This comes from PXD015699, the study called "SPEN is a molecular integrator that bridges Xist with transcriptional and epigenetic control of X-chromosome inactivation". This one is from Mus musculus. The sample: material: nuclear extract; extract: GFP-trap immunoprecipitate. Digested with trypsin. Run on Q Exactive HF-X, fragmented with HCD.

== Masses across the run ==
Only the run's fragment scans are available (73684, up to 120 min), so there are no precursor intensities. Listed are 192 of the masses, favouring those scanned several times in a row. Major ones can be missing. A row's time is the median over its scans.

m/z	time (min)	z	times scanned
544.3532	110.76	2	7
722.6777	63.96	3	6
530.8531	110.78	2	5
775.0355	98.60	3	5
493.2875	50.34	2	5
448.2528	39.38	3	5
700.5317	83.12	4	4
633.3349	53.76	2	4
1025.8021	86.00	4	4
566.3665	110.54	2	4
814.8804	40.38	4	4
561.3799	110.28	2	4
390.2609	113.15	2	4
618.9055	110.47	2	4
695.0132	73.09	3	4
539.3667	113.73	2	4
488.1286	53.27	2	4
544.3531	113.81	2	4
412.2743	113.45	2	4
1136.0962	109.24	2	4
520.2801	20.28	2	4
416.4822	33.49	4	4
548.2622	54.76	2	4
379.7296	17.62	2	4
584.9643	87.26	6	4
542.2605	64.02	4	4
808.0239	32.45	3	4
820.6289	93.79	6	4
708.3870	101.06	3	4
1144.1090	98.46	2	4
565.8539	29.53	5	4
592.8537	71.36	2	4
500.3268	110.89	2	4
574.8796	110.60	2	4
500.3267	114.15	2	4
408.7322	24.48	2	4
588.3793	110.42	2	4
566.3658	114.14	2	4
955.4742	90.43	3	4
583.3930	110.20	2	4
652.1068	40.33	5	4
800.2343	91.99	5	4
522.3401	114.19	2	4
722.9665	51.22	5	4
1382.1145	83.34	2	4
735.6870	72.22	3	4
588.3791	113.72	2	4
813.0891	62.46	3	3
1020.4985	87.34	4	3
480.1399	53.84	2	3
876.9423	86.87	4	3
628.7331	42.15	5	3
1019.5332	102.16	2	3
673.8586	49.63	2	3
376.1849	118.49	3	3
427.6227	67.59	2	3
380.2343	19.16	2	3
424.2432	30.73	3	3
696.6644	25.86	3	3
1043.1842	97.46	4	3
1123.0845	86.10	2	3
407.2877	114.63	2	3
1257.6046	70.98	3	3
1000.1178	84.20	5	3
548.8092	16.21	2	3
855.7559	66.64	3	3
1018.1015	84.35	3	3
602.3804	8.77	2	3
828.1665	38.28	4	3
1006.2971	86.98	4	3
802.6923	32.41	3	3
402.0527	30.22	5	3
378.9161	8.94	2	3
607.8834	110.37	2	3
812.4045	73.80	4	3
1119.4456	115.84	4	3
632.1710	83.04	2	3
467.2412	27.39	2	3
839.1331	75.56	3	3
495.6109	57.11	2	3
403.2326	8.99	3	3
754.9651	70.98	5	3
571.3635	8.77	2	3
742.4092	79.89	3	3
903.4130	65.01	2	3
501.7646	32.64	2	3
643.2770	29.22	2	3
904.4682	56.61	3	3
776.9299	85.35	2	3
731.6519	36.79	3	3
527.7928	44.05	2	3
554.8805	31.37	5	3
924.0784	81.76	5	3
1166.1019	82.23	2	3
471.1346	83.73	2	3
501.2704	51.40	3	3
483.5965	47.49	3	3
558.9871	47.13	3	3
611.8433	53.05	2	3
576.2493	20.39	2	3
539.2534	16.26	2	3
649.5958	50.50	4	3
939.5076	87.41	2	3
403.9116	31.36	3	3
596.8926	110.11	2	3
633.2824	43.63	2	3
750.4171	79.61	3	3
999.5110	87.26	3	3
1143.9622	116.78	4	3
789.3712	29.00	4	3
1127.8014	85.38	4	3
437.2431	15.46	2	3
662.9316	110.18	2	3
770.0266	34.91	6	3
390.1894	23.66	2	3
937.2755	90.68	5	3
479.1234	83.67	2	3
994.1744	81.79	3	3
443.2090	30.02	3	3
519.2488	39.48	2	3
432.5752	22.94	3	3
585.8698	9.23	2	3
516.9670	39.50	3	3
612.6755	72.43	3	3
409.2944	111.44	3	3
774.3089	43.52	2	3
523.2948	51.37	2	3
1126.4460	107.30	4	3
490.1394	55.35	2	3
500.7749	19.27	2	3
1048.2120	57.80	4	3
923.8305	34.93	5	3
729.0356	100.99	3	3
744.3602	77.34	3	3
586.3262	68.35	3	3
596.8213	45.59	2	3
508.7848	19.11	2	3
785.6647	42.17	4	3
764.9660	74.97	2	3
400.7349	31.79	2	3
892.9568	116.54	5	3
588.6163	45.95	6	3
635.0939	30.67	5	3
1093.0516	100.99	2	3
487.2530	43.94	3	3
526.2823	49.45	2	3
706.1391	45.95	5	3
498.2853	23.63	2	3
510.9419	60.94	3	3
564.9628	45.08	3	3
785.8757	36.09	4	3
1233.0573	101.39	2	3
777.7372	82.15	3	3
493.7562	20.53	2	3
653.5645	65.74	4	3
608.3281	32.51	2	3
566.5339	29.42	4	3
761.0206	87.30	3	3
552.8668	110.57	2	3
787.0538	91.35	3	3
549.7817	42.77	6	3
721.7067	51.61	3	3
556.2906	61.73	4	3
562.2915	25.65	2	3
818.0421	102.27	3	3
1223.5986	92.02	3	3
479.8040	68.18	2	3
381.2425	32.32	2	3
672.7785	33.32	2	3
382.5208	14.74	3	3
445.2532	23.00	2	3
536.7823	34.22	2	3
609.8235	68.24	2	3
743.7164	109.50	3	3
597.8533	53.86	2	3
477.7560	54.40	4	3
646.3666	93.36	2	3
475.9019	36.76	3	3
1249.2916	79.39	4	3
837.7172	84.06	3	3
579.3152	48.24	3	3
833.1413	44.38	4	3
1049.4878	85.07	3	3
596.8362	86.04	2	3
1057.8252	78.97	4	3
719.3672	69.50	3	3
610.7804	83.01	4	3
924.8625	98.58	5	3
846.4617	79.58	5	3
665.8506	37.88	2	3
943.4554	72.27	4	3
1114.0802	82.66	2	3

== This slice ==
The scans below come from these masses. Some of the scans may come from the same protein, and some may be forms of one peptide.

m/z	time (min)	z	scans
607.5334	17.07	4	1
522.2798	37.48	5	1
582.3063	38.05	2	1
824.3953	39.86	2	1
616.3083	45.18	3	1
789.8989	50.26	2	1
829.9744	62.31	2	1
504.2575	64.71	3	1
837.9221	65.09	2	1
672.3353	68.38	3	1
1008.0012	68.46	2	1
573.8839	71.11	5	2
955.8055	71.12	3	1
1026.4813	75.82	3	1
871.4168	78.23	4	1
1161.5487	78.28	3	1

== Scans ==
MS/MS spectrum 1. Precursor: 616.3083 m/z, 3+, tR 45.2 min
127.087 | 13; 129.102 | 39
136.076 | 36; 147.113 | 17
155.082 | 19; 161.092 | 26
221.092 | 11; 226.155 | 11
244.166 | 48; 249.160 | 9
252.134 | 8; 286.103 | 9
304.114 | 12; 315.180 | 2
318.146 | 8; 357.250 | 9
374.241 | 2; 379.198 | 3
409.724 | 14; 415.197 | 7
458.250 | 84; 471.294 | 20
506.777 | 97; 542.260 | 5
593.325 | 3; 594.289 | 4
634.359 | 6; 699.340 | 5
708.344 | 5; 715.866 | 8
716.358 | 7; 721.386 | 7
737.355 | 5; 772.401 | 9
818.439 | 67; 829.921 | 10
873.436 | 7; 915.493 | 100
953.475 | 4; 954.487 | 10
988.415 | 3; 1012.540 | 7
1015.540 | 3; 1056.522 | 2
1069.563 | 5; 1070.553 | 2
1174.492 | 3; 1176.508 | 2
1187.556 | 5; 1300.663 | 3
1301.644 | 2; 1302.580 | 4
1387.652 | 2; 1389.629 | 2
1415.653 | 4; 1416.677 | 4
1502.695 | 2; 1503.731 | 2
Interpreted peaks:
| m/z | ion |
|---|---|
| 129.10 | y1-18 |
| 147.11 | y1 |
| 161.09 | a2 |
| 226.16 | y2-18 |
| 244.17 | y2 |
| 286.10 | b3-18 |
| 304.11 | b3 |
| 357.25 | y3 |
| 715.87 | y11^2 |
| 772.40 | y12^2 |
| 829.92 | y13^2 |
| 873.44 | y14^2 |
Top candidate: TSDLMDRNNEWKLPK
Confidence in the match: very high, 99%
Protein: Transcription elongation factor SPT6 (Supt6h, Q62383)
Probably co-isolated: YGPPPSYPNLK/2 at m/z 616.82, with b2 221.09, b3 318.15, y3 374.24, b4 415.20, y4 471.29, y5 634.36, y6 721.39, y7 818.44, y8 915.49, y9 1012.54, y10 1069.56

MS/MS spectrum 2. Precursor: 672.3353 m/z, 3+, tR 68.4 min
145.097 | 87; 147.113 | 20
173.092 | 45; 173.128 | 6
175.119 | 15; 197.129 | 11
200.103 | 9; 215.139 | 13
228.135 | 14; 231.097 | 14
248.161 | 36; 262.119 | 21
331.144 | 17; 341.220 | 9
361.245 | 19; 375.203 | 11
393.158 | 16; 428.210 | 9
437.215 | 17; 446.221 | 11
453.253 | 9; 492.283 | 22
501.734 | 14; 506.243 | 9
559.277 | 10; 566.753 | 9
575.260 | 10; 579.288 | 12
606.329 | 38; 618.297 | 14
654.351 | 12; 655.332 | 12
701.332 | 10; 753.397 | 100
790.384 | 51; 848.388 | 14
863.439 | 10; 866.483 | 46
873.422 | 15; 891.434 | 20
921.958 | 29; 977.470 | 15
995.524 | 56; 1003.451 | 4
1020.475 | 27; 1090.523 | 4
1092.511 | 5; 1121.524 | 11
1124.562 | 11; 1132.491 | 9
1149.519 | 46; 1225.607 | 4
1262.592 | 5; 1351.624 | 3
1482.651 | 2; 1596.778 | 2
Interpreted peaks:
| m/z | ion |
|---|---|
| 145.10 | a2 |
| 147.11 | y1 |
| 173.09 | b2 |
| 197.13 | int(LT-18) |
| 215.14 | int(LT) |
| 231.10 | int(TE) |
| 248.16 | y2 |
| 262.12 | int(FN) |
| 361.25 | y3 |
| 375.20 | int(IFN) |
| 393.16 | int(FNM) |
| 437.22 | b8-18^2 |
| 446.22 | b8^2 |
| 492.28 | y4 |
| 501.73 | b9-18^2 |
| 506.24 | int(IFNM) |
| 566.75 | b10-17^2 |
| 575.26 | b10^2 |
| 579.29 | b5 |
| 606.33 | y5 |
| 753.40 | y6 |
| 790.38 | b7 |
| 863.44 | a8 |
| 866.48 | y7 |
| 873.42 | b8-18 |
| 891.43 | b8 |
| 921.96 | y15^2 |
| 995.52 | y8 |
| 1003.45 | b9-17 |
| 1020.48 | b9 |
| 1121.52 | a10 |
| 1124.56 | y9 |
| 1132.49 | b10-17 |
| 1149.52 | b10 |
| 1225.61 | y10 |
| 1262.59 | b11 |
Top candidate: TAYRSPNTEEIFNMLTK
Confidence in the match: very high, 99%
Protein: Transcription elongation factor SPT6 (Supt6h, Q62383)

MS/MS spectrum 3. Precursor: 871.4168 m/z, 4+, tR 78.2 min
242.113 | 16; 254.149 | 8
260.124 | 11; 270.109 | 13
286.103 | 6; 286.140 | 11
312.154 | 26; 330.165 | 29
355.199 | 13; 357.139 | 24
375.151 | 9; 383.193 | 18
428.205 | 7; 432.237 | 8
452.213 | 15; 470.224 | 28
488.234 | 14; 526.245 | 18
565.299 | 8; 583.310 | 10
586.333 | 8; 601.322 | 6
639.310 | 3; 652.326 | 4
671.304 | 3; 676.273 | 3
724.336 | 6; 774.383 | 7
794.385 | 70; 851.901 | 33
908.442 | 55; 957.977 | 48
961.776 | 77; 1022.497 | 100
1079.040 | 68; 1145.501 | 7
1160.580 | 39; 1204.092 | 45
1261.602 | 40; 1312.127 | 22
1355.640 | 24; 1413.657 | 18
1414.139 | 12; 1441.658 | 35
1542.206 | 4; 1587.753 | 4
Interpreted peaks:
| m/z | ion |
|---|---|
| 242.11 | int(TAS-18) |
| 260.12 | int(TAS) |
| 286.14 | int(LGD) |
| 312.15 | b3-18 |
| 330.17 | b3 |
| 375.15 | int(DTAS) |
| 383.19 | b4-18 |
| 432.24 | y3 |
| 470.22 | b5-18 |
| 488.23 | b5 |
| 526.25 | y8^2 |
| 583.31 | b6-18 |
| 601.32 | b6 |
| 724.34 | y5 |
| 794.39 | y13^2 |
| 851.90 | y14^2 |
| 908.44 | y15^2 |
| 957.98 | y16^2 |
| 1022.50 | y17^2 |
| 1079.04 | y18^2 |
| 1145.50 | b12-18 |
| 1160.58 | y19^2 |
| 1204.09 | y20^2 |
| 1261.60 | y21^2 |
| 1312.13 | y22^2 |
| 1355.64 | y23^2 |
| 1441.66 | y25^2 |
| 1587.75 | y13 |
Top candidate: IDTASLGDSTDSYIEVLDGSRVHPETYEWAR
Confidence in the match: very high, 99%
Protein: Transcription elongation factor SPT6 (Supt6h, Q62383)

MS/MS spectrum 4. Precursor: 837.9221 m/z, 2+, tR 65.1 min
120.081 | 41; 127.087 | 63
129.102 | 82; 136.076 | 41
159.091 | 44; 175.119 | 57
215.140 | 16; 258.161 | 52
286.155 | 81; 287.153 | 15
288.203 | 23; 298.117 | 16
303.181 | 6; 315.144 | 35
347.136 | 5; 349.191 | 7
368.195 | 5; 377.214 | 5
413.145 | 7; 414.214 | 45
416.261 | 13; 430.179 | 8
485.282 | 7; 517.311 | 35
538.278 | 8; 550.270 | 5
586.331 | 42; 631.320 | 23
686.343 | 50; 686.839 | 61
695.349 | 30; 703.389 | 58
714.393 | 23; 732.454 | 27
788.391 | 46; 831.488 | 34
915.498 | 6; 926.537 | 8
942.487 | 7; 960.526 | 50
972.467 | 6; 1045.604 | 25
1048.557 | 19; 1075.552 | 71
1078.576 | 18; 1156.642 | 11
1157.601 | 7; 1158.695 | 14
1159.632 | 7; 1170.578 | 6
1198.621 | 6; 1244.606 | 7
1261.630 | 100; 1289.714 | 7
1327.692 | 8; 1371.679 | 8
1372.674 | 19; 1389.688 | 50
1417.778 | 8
Interpreted peaks:
| m/z | ion |
|---|---|
| 159.09 | immonium W |
| 175.12 | y1 |
| 258.16 | a2 |
| 286.16 | b2 |
| 288.20 | y2 |
| 315.14 | int(WQ) |
| 414.21 | b3 |
| 416.26 | y3 |
| 517.31 | y4 |
| 538.28 | y8^2 |
| 631.32 | y9^2 |
| 686.34 | y10-18^2 |
| 686.84 | y10-17^2 |
| 695.35 | y10^2 |
| 703.39 | y5 |
| 788.39 | y11^2 |
| 831.49 | y6 |
| 960.53 | y7 |
| 1075.55 | y8 |
| 1244.61 | y9-17 |
| 1261.63 | y9 |
| 1371.68 | y10-18 |
| 1372.67 | y10-17 |
| 1389.69 | y10 |
Top candidate: VWQWDEKWTQLR
Confidence in the match: very high, 99%
Protein: Transcription elongation factor SPT6 (Supt6h, Q62383)

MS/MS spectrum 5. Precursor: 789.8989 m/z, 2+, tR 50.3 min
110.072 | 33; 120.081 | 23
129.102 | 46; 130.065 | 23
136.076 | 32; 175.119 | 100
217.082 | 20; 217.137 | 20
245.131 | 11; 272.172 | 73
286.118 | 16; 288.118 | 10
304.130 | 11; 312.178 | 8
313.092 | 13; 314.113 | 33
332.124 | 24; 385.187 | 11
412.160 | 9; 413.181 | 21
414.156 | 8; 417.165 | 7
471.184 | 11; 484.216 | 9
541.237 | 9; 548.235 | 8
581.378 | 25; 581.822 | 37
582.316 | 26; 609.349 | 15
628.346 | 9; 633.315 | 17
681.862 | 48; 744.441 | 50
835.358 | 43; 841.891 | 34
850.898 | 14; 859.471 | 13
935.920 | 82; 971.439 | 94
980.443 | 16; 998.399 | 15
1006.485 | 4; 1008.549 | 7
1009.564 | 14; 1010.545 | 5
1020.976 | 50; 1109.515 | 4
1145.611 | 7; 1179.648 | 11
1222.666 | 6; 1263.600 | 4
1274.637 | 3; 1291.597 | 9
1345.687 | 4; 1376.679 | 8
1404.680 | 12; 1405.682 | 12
Interpreted peaks:
| m/z | ion |
|---|---|
| 120.08 | immonium F |
| 136.08 | immonium Y |
| 175.12 | y1 |
| 217.08 | b2 |
| 288.12 | b3 |
| 417.17 | b4 |
| 548.24 | b9^2 |
| 581.38 | y5 |
| 581.82 | y9^2 |
| 681.86 | y11^2 |
| 744.44 | y6 |
| 835.36 | b7 |
| 859.47 | y7 |
| 1145.61 | y9-17 |
| 1263.60 | a11 |
| 1291.60 | b11 |
| 1345.69 | y11-17 |
| 1376.68 | a12 |
| 1404.68 | b12 |
| 1405.68 | b12 13C |
Top candidate: SEAEFRDYPPVLR
Confidence in the match: very high, 99%
Protein: Transcription elongation factor SPT6 (Supt6h, Q62383)

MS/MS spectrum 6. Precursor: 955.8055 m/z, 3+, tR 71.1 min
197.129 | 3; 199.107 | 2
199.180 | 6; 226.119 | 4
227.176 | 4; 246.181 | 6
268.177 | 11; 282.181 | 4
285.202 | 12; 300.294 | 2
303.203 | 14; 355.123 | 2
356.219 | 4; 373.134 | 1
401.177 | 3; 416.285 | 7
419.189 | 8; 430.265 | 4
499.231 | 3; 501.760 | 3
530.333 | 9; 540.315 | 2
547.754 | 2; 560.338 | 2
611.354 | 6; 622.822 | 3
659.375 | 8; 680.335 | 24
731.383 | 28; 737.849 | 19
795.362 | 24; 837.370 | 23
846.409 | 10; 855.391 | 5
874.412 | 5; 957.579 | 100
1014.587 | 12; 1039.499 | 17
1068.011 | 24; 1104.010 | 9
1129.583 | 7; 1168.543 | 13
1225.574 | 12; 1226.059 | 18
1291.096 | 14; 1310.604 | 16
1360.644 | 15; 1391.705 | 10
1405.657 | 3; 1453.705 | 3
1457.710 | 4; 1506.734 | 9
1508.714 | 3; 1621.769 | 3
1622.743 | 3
Interpreted peaks:
| m/z | ion |
|---|---|
| 199.18 | int(LI-28) |
| 227.18 | int(LI) |
| 246.18 | y2 |
| 268.18 | b2-17 |
| 285.20 | b2 |
| 303.20 | y3 |
| 355.12 | int(EEN-18) |
| 356.22 | int(LIE) |
| 373.13 | int(EEN) |
| 416.29 | y4 |
| 501.76 | b8^2 |
| 530.33 | y5 |
| 622.82 | b10^2 |
| 659.38 | y6 |
| 680.34 | b11^2 |
| 731.38 | b6 |
| 737.85 | b12^2 |
| 795.36 | b13^2 |
| 846.41 | b7 |
| 1014.59 | y9 |
| 1039.50 | b17^2 |
| 1068.01 | y18^2 |
| 1104.01 | b18^2 |
| 1168.54 | b19^2 |
| 1225.57 | b20^2 |
| 1291.10 | y22^2 |
| 1310.60 | b22^2 |
| 1360.64 | y23-17^2 |
| 1391.71 | y12 |
| 1506.73 | y13 |
| 1621.77 | y14 |
Top candidate: KRPSFDDRLEDDDFDLIEENLGVK
Confidence in the match: very high, 99%
Protein: Transcription elongation factor SPT6 (Supt6h, Q62383)

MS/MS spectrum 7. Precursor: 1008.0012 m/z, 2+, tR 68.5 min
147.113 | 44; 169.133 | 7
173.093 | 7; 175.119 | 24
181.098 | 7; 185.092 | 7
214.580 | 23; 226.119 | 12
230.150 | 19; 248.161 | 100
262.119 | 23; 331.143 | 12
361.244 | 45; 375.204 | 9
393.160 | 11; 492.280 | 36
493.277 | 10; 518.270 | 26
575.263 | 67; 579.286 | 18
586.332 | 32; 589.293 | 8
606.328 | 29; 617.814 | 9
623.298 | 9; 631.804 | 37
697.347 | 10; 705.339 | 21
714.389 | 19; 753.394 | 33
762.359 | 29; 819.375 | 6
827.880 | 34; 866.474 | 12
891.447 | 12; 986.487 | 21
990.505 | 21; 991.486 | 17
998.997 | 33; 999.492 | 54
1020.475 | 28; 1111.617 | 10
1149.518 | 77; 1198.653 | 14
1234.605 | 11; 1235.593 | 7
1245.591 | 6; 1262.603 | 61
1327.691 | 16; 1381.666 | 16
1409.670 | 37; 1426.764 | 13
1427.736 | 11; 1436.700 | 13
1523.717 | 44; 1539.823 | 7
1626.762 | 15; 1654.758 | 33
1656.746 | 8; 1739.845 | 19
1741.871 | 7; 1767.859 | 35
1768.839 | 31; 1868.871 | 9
The same neutral mass as scan 2, in a different charge state and at about the same time. Recurring here: that scan's b10^2, b11, y1, y2, y3, y5, y6 and y7.
Interpreted peaks:
| m/z | ion |
|---|---|
| 147.11 | y1 |
| 173.09 | b2 |
| 185.09 | int(SP) |
| 230.15 | y2-18 |
| 248.16 | y2 |
| 262.12 | int(FN) |
| 361.24 | y3 |
| 375.20 | int(IFN) |
| 393.16 | int(FNM) |
| 575.26 | b10^2 |
| 579.29 | b5 |
| 606.33 | y5 |
| 631.80 | b11^2 |
| 705.34 | b12^2 |
| 753.39 | y6 |
| 762.36 | b13^2 |
| 819.38 | b14-17^2 |
| 827.88 | b14^2 |
| 866.47 | y7 |
| 999.00 | prec-18^2 |
| 999.49 | prec-17^2 |
| 1020.48 | b9 |
| 1149.52 | b10 |
| 1234.61 | a11 |
| 1262.60 | b11 |
| 1409.67 | b12 |
| 1436.70 | y12 |
| 1523.72 | b13 |
| 1626.76 | a14 |
| 1654.76 | b14 |
| 1868.87 | b16 |
Top candidate: TAYRSPNTEEIFNMLTK
Confidence in the match: very high, 99%
Protein: Transcription elongation factor SPT6 (Supt6h, Q62383)

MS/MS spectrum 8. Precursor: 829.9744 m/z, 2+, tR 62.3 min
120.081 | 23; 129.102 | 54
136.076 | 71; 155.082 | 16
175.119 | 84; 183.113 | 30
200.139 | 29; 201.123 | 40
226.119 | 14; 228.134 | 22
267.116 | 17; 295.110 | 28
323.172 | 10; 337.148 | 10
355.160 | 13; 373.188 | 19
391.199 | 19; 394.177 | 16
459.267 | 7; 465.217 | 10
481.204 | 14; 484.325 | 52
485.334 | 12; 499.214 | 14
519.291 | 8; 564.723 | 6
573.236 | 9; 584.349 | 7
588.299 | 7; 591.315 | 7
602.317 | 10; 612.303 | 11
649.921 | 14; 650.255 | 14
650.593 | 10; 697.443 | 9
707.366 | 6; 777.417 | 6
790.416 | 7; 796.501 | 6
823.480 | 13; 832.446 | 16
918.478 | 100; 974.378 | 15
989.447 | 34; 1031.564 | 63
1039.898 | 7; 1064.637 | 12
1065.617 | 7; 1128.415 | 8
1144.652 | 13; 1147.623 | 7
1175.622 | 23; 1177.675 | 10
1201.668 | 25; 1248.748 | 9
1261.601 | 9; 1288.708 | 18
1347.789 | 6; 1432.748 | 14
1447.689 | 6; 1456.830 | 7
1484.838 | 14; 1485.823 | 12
Interpreted peaks:
| m/z | ion |
|---|---|
| 136.08 | immonium Y |
| 175.12 | y1 |
| 267.12 | a2 |
| 295.11 | b2 |
| 394.18 | b3 |
| 465.22 | b4 |
| 484.33 | y4 |
| 823.48 | y7-17 |
| 1147.62 | a10 |
| 1175.62 | b10 |
| 1248.75 | y11-17 |
| 1456.83 | a13 |
| 1484.84 | b13 |
Top candidate: YMVALQIAREPLVR
Confidence in the match: high, 90%
Protein: Transcription elongation factor SPT6 (Supt6h, Q62383)

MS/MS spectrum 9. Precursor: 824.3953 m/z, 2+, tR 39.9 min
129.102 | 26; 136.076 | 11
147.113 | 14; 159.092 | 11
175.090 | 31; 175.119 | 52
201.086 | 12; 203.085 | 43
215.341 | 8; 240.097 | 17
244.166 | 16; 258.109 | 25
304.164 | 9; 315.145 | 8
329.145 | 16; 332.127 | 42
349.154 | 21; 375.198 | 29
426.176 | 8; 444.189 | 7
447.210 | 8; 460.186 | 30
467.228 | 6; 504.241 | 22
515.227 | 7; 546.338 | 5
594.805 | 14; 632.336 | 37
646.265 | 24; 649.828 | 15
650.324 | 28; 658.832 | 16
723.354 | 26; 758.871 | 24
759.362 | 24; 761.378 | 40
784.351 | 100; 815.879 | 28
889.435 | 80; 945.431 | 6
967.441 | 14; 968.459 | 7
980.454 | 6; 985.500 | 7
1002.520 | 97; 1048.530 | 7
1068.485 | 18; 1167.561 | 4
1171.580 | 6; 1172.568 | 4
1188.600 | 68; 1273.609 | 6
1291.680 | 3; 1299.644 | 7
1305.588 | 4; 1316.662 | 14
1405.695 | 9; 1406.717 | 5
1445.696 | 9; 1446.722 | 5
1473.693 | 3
Interpreted peaks:
| m/z | ion |
|---|---|
| 159.09 | immonium W |
| 175.09 | a2 |
| 175.12 | y1 |
| 201.09 | int(AE) |
| 203.09 | b2 |
| 240.10 | int(EQ-18) |
| 258.11 | int(EQ) |
| 304.16 | y2 |
| 315.15 | int(QW) |
| 329.15 | int(AEQ) |
| 332.13 | b3 |
| 375.20 | y3 |
| 426.18 | int(EQW-18) |
| 444.19 | int(EQW) |
| 460.19 | b4 |
| 504.24 | y4 |
| 515.23 | int(AEQW) |
| 594.81 | y9^2 |
| 632.34 | y5 |
| 646.27 | b5 |
| 649.83 | y10-18^2 |
| 650.32 | y10-17^2 |
| 658.83 | y10^2 |
| 723.35 | y11^2 |
| 758.87 | y12^2 |
| 761.38 | y6 |
| 815.88 | prec-17^2 |
| 889.44 | y7 |
| 985.50 | y8-17 |
| 1002.52 | y8 |
| 1171.58 | y9-17 |
| 1188.60 | y9 |
| 1299.64 | y10-17 |
| 1316.66 | y10 |
| 1445.70 | y11 |
Top candidate: MAEQWLQEKEAER
Confidence in the match: very high, 99%
Protein: Transcription elongation factor SPT6 (Supt6h, Q62383)

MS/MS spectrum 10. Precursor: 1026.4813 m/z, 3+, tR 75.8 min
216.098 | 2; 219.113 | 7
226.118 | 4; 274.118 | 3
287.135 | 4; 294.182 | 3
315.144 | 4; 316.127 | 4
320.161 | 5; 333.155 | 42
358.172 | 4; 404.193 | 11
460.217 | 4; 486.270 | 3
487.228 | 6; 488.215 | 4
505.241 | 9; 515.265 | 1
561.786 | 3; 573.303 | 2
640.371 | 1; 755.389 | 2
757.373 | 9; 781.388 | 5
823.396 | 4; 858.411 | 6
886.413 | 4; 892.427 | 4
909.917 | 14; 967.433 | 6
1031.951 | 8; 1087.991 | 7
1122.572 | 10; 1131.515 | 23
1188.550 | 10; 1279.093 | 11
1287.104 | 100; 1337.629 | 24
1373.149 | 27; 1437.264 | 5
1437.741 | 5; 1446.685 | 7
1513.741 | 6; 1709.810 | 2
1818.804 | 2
Interpreted peaks:
| m/z | ion |
|---|---|
| 219.11 | int(AF) |
| 226.12 | int(QP) |
| 315.14 | b3-18 |
| 316.13 | b3-17 |
| 320.16 | int(FAT) |
| 333.16 | b3 |
| 404.19 | b4 |
| 487.23 | b5-18 |
| 488.22 | b5-17 |
| 505.24 | b5 |
| 561.79 | y10^2 |
| 640.37 | int(PTISLQ) |
| 757.37 | y13^2 |
| 781.39 | y7 |
| 892.43 | y8-17 |
| 909.92 | y16^2 |
| 967.43 | y17^2 |
| 1087.99 | y19^2 |
| 1122.57 | y10 |
| 1131.52 | y20^2 |
| 1188.55 | b22-18^2 |
| 1287.10 | y23^2 |
| 1337.63 | y24^2 |
| 1373.15 | y25^2 |
| 1446.69 | y26^2 |
| 1513.74 | y13 |
| 1818.80 | y16 |
Top candidate: NAFATPTISLQDSCDYLDRGQPTSSFSR
Confidence in the match: high, 90%
Protein: Transcription elongation factor SPT6 (Supt6h, Q62383)

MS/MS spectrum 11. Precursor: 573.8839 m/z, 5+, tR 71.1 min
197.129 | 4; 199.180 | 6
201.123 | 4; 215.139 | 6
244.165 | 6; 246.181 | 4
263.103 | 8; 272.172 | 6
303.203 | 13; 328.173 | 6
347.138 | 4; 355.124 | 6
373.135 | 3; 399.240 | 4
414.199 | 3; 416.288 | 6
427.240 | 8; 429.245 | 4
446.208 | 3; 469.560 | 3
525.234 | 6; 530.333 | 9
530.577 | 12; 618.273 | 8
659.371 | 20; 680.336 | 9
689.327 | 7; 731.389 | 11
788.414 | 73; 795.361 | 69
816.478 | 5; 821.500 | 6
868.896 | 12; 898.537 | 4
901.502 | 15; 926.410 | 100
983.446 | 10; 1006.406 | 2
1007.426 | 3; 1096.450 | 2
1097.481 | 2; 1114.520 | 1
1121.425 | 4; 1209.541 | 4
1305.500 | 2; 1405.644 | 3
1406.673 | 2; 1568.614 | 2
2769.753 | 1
The same neutral mass as scan 6, at another charge and at about the same time. The peaks in common include that scan's b6, b11^2, b13^2, y2, y3, y4, y5 and y6.
Interpreted peaks:
| m/z | ion |
|---|---|
| 246.18 | y2 |
| 263.10 | int(FD) |
| 303.20 | y3 |
| 355.12 | int(EEN-18) |
| 373.14 | int(EEN) |
| 414.20 | int(ENLG) |
| 416.29 | y4 |
| 530.33 | y5 |
| 530.58 | b13^3 |
| 659.37 | y6 |
| 680.34 | b11^2 |
| 731.39 | b6 |
| 788.41 | y7 |
| 795.36 | b13^2 |
| 868.90 | b14^2 |
| 901.50 | y8 |
| 926.41 | b15^2 |
Top candidate: KRPSFDDRLEDDDFDLIEENLGVK
Confidence in the match: very high, 99%
Protein: Transcription elongation factor SPT6 (Supt6h, Q62383)

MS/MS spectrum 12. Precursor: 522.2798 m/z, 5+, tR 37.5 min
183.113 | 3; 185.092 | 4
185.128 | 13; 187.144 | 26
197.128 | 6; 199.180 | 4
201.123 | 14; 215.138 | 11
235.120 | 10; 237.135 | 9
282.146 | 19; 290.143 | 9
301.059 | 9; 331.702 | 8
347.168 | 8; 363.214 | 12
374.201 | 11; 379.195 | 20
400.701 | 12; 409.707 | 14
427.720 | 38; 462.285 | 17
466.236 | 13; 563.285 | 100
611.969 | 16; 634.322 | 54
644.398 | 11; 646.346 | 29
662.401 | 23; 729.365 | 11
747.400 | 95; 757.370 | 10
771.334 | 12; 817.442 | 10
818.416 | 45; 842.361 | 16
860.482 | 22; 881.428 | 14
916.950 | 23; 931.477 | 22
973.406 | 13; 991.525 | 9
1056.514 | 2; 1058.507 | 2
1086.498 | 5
Interpreted peaks:
| m/z | ion |
|---|---|
| 331.70 | b6^2 |
| 363.21 | b3 |
| 374.20 | y6^2 |
| 462.29 | b4 |
| 646.35 | y5 |
| 662.40 | b6 |
| 747.40 | y6 |
| 860.48 | y7 |
| 881.43 | y15^2 |
| 916.95 | y16^2 |
| 991.53 | y8 |
Top candidate: KPHVVTIAGENRDAQMLTEDVKR
Confidence in the match: high, 90%
Protein: Transcription elongation factor SPT6 (Supt6h, Q62383)

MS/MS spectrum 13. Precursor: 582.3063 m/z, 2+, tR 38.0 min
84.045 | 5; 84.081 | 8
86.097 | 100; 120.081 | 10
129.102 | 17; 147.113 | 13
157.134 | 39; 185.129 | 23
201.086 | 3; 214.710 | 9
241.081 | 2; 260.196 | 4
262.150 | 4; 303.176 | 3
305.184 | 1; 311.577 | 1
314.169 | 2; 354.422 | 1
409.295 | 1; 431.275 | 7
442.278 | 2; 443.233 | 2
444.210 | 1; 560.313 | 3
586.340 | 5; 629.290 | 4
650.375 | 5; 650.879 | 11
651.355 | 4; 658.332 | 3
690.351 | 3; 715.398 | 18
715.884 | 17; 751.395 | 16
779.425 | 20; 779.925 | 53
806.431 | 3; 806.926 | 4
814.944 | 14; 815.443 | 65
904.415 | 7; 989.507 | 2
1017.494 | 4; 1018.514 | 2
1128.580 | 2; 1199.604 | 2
Interpreted peaks:
| m/z | ion |
|---|---|
| 84.05 | immonium E-18 |
| 84.08 | immonium K-17 |
| 86.10 | immonium L/I |
| 120.08 | immonium F |
| 129.10 | y1-18 |
| 147.11 | y1 |
| 260.20 | y2 |
| 629.29 | b5 |
| 904.42 | b7 |
| 989.51 | a8 |
| 1017.49 | b8 |
Top candidate: ELRDDQFLK
Confidence in the match: very low, 35%
Protein: Transcription elongation factor SPT6 (Supt6h, Q62383), if the peptide is right

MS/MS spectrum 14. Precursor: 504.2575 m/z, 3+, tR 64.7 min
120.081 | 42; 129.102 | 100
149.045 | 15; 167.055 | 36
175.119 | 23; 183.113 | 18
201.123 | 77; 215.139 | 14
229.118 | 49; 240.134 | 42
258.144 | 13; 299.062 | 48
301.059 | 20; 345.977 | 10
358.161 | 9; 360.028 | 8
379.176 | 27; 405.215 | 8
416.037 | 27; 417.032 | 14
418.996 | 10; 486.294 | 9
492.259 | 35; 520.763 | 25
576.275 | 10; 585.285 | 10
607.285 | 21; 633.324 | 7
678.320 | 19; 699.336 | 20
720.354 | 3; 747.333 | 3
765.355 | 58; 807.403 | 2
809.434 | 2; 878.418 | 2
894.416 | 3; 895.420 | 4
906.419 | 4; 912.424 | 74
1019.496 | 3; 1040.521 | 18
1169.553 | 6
Interpreted peaks:
| m/z | ion |
|---|---|
| 120.08 | immonium F |
| 175.12 | y1 |
| 201.12 | a2 |
| 215.14 | int(LT) |
| 229.12 | b2 |
| 240.13 | int(EK-18) |
| 258.14 | int(EK) |
| 358.16 | int(DIE) |
| 379.18 | y3 |
| 405.22 | int(EKF) |
| 492.26 | y4 |
| 520.76 | y9^2 |
| 576.28 | y10-18^2 |
| 585.29 | y10^2 |
| 607.29 | y5 |
| 678.32 | y6 |
| 699.34 | y12^2 |
| 765.36 | y7 |
| 894.42 | y8-18 |
| 912.42 | y8 |
| 1019.50 | b9 |
| 1040.52 | y9 |
| 1169.55 | y10 |
Top candidate: IDIEKFSADLTCR
Confidence in the match: very high, 99%
Protein: Transcription elongation factor SPT6 (Supt6h, Q62383)

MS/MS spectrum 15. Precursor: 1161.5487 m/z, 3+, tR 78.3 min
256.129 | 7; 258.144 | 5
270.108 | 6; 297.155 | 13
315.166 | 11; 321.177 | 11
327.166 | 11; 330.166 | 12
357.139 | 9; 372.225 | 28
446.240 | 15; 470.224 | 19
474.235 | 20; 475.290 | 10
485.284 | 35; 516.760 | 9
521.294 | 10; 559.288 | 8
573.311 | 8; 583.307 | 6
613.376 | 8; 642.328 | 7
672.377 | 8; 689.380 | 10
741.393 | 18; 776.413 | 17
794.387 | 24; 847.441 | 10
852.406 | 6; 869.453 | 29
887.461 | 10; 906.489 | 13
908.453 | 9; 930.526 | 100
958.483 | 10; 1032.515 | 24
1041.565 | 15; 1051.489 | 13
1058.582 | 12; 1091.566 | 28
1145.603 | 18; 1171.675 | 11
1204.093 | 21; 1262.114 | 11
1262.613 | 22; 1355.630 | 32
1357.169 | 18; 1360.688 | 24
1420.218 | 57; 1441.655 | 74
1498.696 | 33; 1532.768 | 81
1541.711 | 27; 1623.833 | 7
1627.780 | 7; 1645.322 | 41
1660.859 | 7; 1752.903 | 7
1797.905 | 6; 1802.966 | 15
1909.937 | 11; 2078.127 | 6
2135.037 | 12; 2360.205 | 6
Same neutral mass as scan 3, at another charge and at about the same time. Recurring here: that scan's b3, y13^2, y15^2, y20^2, y23^2 and y25^2.
Interpreted peaks:
| m/z | ion |
|---|---|
| 258.14 | int(SLG) |
| 330.17 | b3 |
| 470.22 | b5-18 |
| 583.31 | b6-18 |
| 794.39 | y13^2 |
| 908.45 | y15^2 |
| 1051.49 | y8 |
| 1204.09 | y20^2 |
| 1355.63 | y23^2 |
| 1441.66 | y25^2 |
| 1541.71 | y27^2 |
| 1627.78 | y29^2 |
Top candidate: IDTASLGDSTDSYIEVLDGSRVHPETYEWAR
Confidence in the match: high, 90%
Protein: Transcription elongation factor SPT6 (Supt6h, Q62383)

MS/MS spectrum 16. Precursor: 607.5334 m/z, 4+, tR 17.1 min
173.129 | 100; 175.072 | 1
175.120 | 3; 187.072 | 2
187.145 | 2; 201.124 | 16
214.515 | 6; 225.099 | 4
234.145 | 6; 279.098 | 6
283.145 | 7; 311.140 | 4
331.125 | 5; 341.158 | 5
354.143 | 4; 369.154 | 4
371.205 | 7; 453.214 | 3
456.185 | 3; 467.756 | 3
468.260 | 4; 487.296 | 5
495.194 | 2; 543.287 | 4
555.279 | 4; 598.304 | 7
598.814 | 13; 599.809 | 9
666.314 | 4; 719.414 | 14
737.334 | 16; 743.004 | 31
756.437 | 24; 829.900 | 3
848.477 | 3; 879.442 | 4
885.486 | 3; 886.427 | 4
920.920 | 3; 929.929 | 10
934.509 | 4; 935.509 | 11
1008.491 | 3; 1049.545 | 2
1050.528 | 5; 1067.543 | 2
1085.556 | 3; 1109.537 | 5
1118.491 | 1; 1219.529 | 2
Interpreted peaks:
| m/z | ion |
|---|---|
| 173.13 | a2 |
| 175.07 | int(SS) |
| 201.12 | b2 |
| 225.10 | int(SH) |
| 234.15 | y2 |
| 369.15 | int(GSSH) |
| 371.21 | y3 |
| 555.28 | y9^2 |
| 743.00 | y21^3 |
| 829.90 | b17-18^2 |
| 879.44 | y7 |
| 886.43 | y16^2 |
| 920.92 | y17-18^2 |
| 929.93 | y17^2 |
| 1008.49 | y8 |
| 1109.54 | y9 |
| 1118.49 | b12 |
Top candidate: SLGSSHSNSSSSSLTEKDQHHSK
Confidence in the match: high, 90%
Protein: Protein FAM76B (Fam76b, Q80XP8)

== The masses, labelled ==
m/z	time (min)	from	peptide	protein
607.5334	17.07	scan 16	SLGSSHSNSSSSSLTEKDQHHSK	Fam76b
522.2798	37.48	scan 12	KPHVVTIAGENRDAQMLTEDVKR	Supt6h
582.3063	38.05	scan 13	ELRDDQFLK (only a guess)	Supt6h, if the peptide is right
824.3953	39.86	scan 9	MAEQWLQEKEAER	Supt6h
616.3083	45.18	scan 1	TSDLMDRNNEWKLPK	Supt6h
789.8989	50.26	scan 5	SEAEFRDYPPVLR	Supt6h
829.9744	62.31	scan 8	YMVALQIAREPLVR	Supt6h
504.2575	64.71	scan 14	IDIEKFSADLTCR	Supt6h
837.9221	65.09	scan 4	VWQWDEKWTQLR	Supt6h
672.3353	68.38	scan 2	TAYRSPNTEEIFNMLTK	Supt6h
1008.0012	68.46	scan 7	TAYRSPNTEEIFNMLTK	Supt6h
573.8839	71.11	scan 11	KRPSFDDRLEDDDFDLIEENLGVK	Supt6h
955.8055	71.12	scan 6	KRPSFDDRLEDDDFDLIEENLGVK	Supt6h
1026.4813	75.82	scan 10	NAFATPTISLQDSCDYLDRGQPTSSFSR	Supt6h
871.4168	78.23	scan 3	IDTASLGDSTDSYIEVLDGSRVHPETYEWAR	Supt6h
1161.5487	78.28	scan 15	IDTASLGDSTDSYIEVLDGSRVHPETYEWAR	Supt6h

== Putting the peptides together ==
- Scans 1, 2, 3, 4, 5, 6, 7, 8, 9, 10, 11, 12, 14 and 15: 11 peptides of Transcription elongation factor SPT6 (Supt6h, Q62383). These scans cover residues 88-111, 323-350, 396-407, 590-603, 844-866, 899-911, 1037-1067, 1139-1155, 1270-1297 and 1677-1689 of its 1726 residues. Scan 13 may belong here too.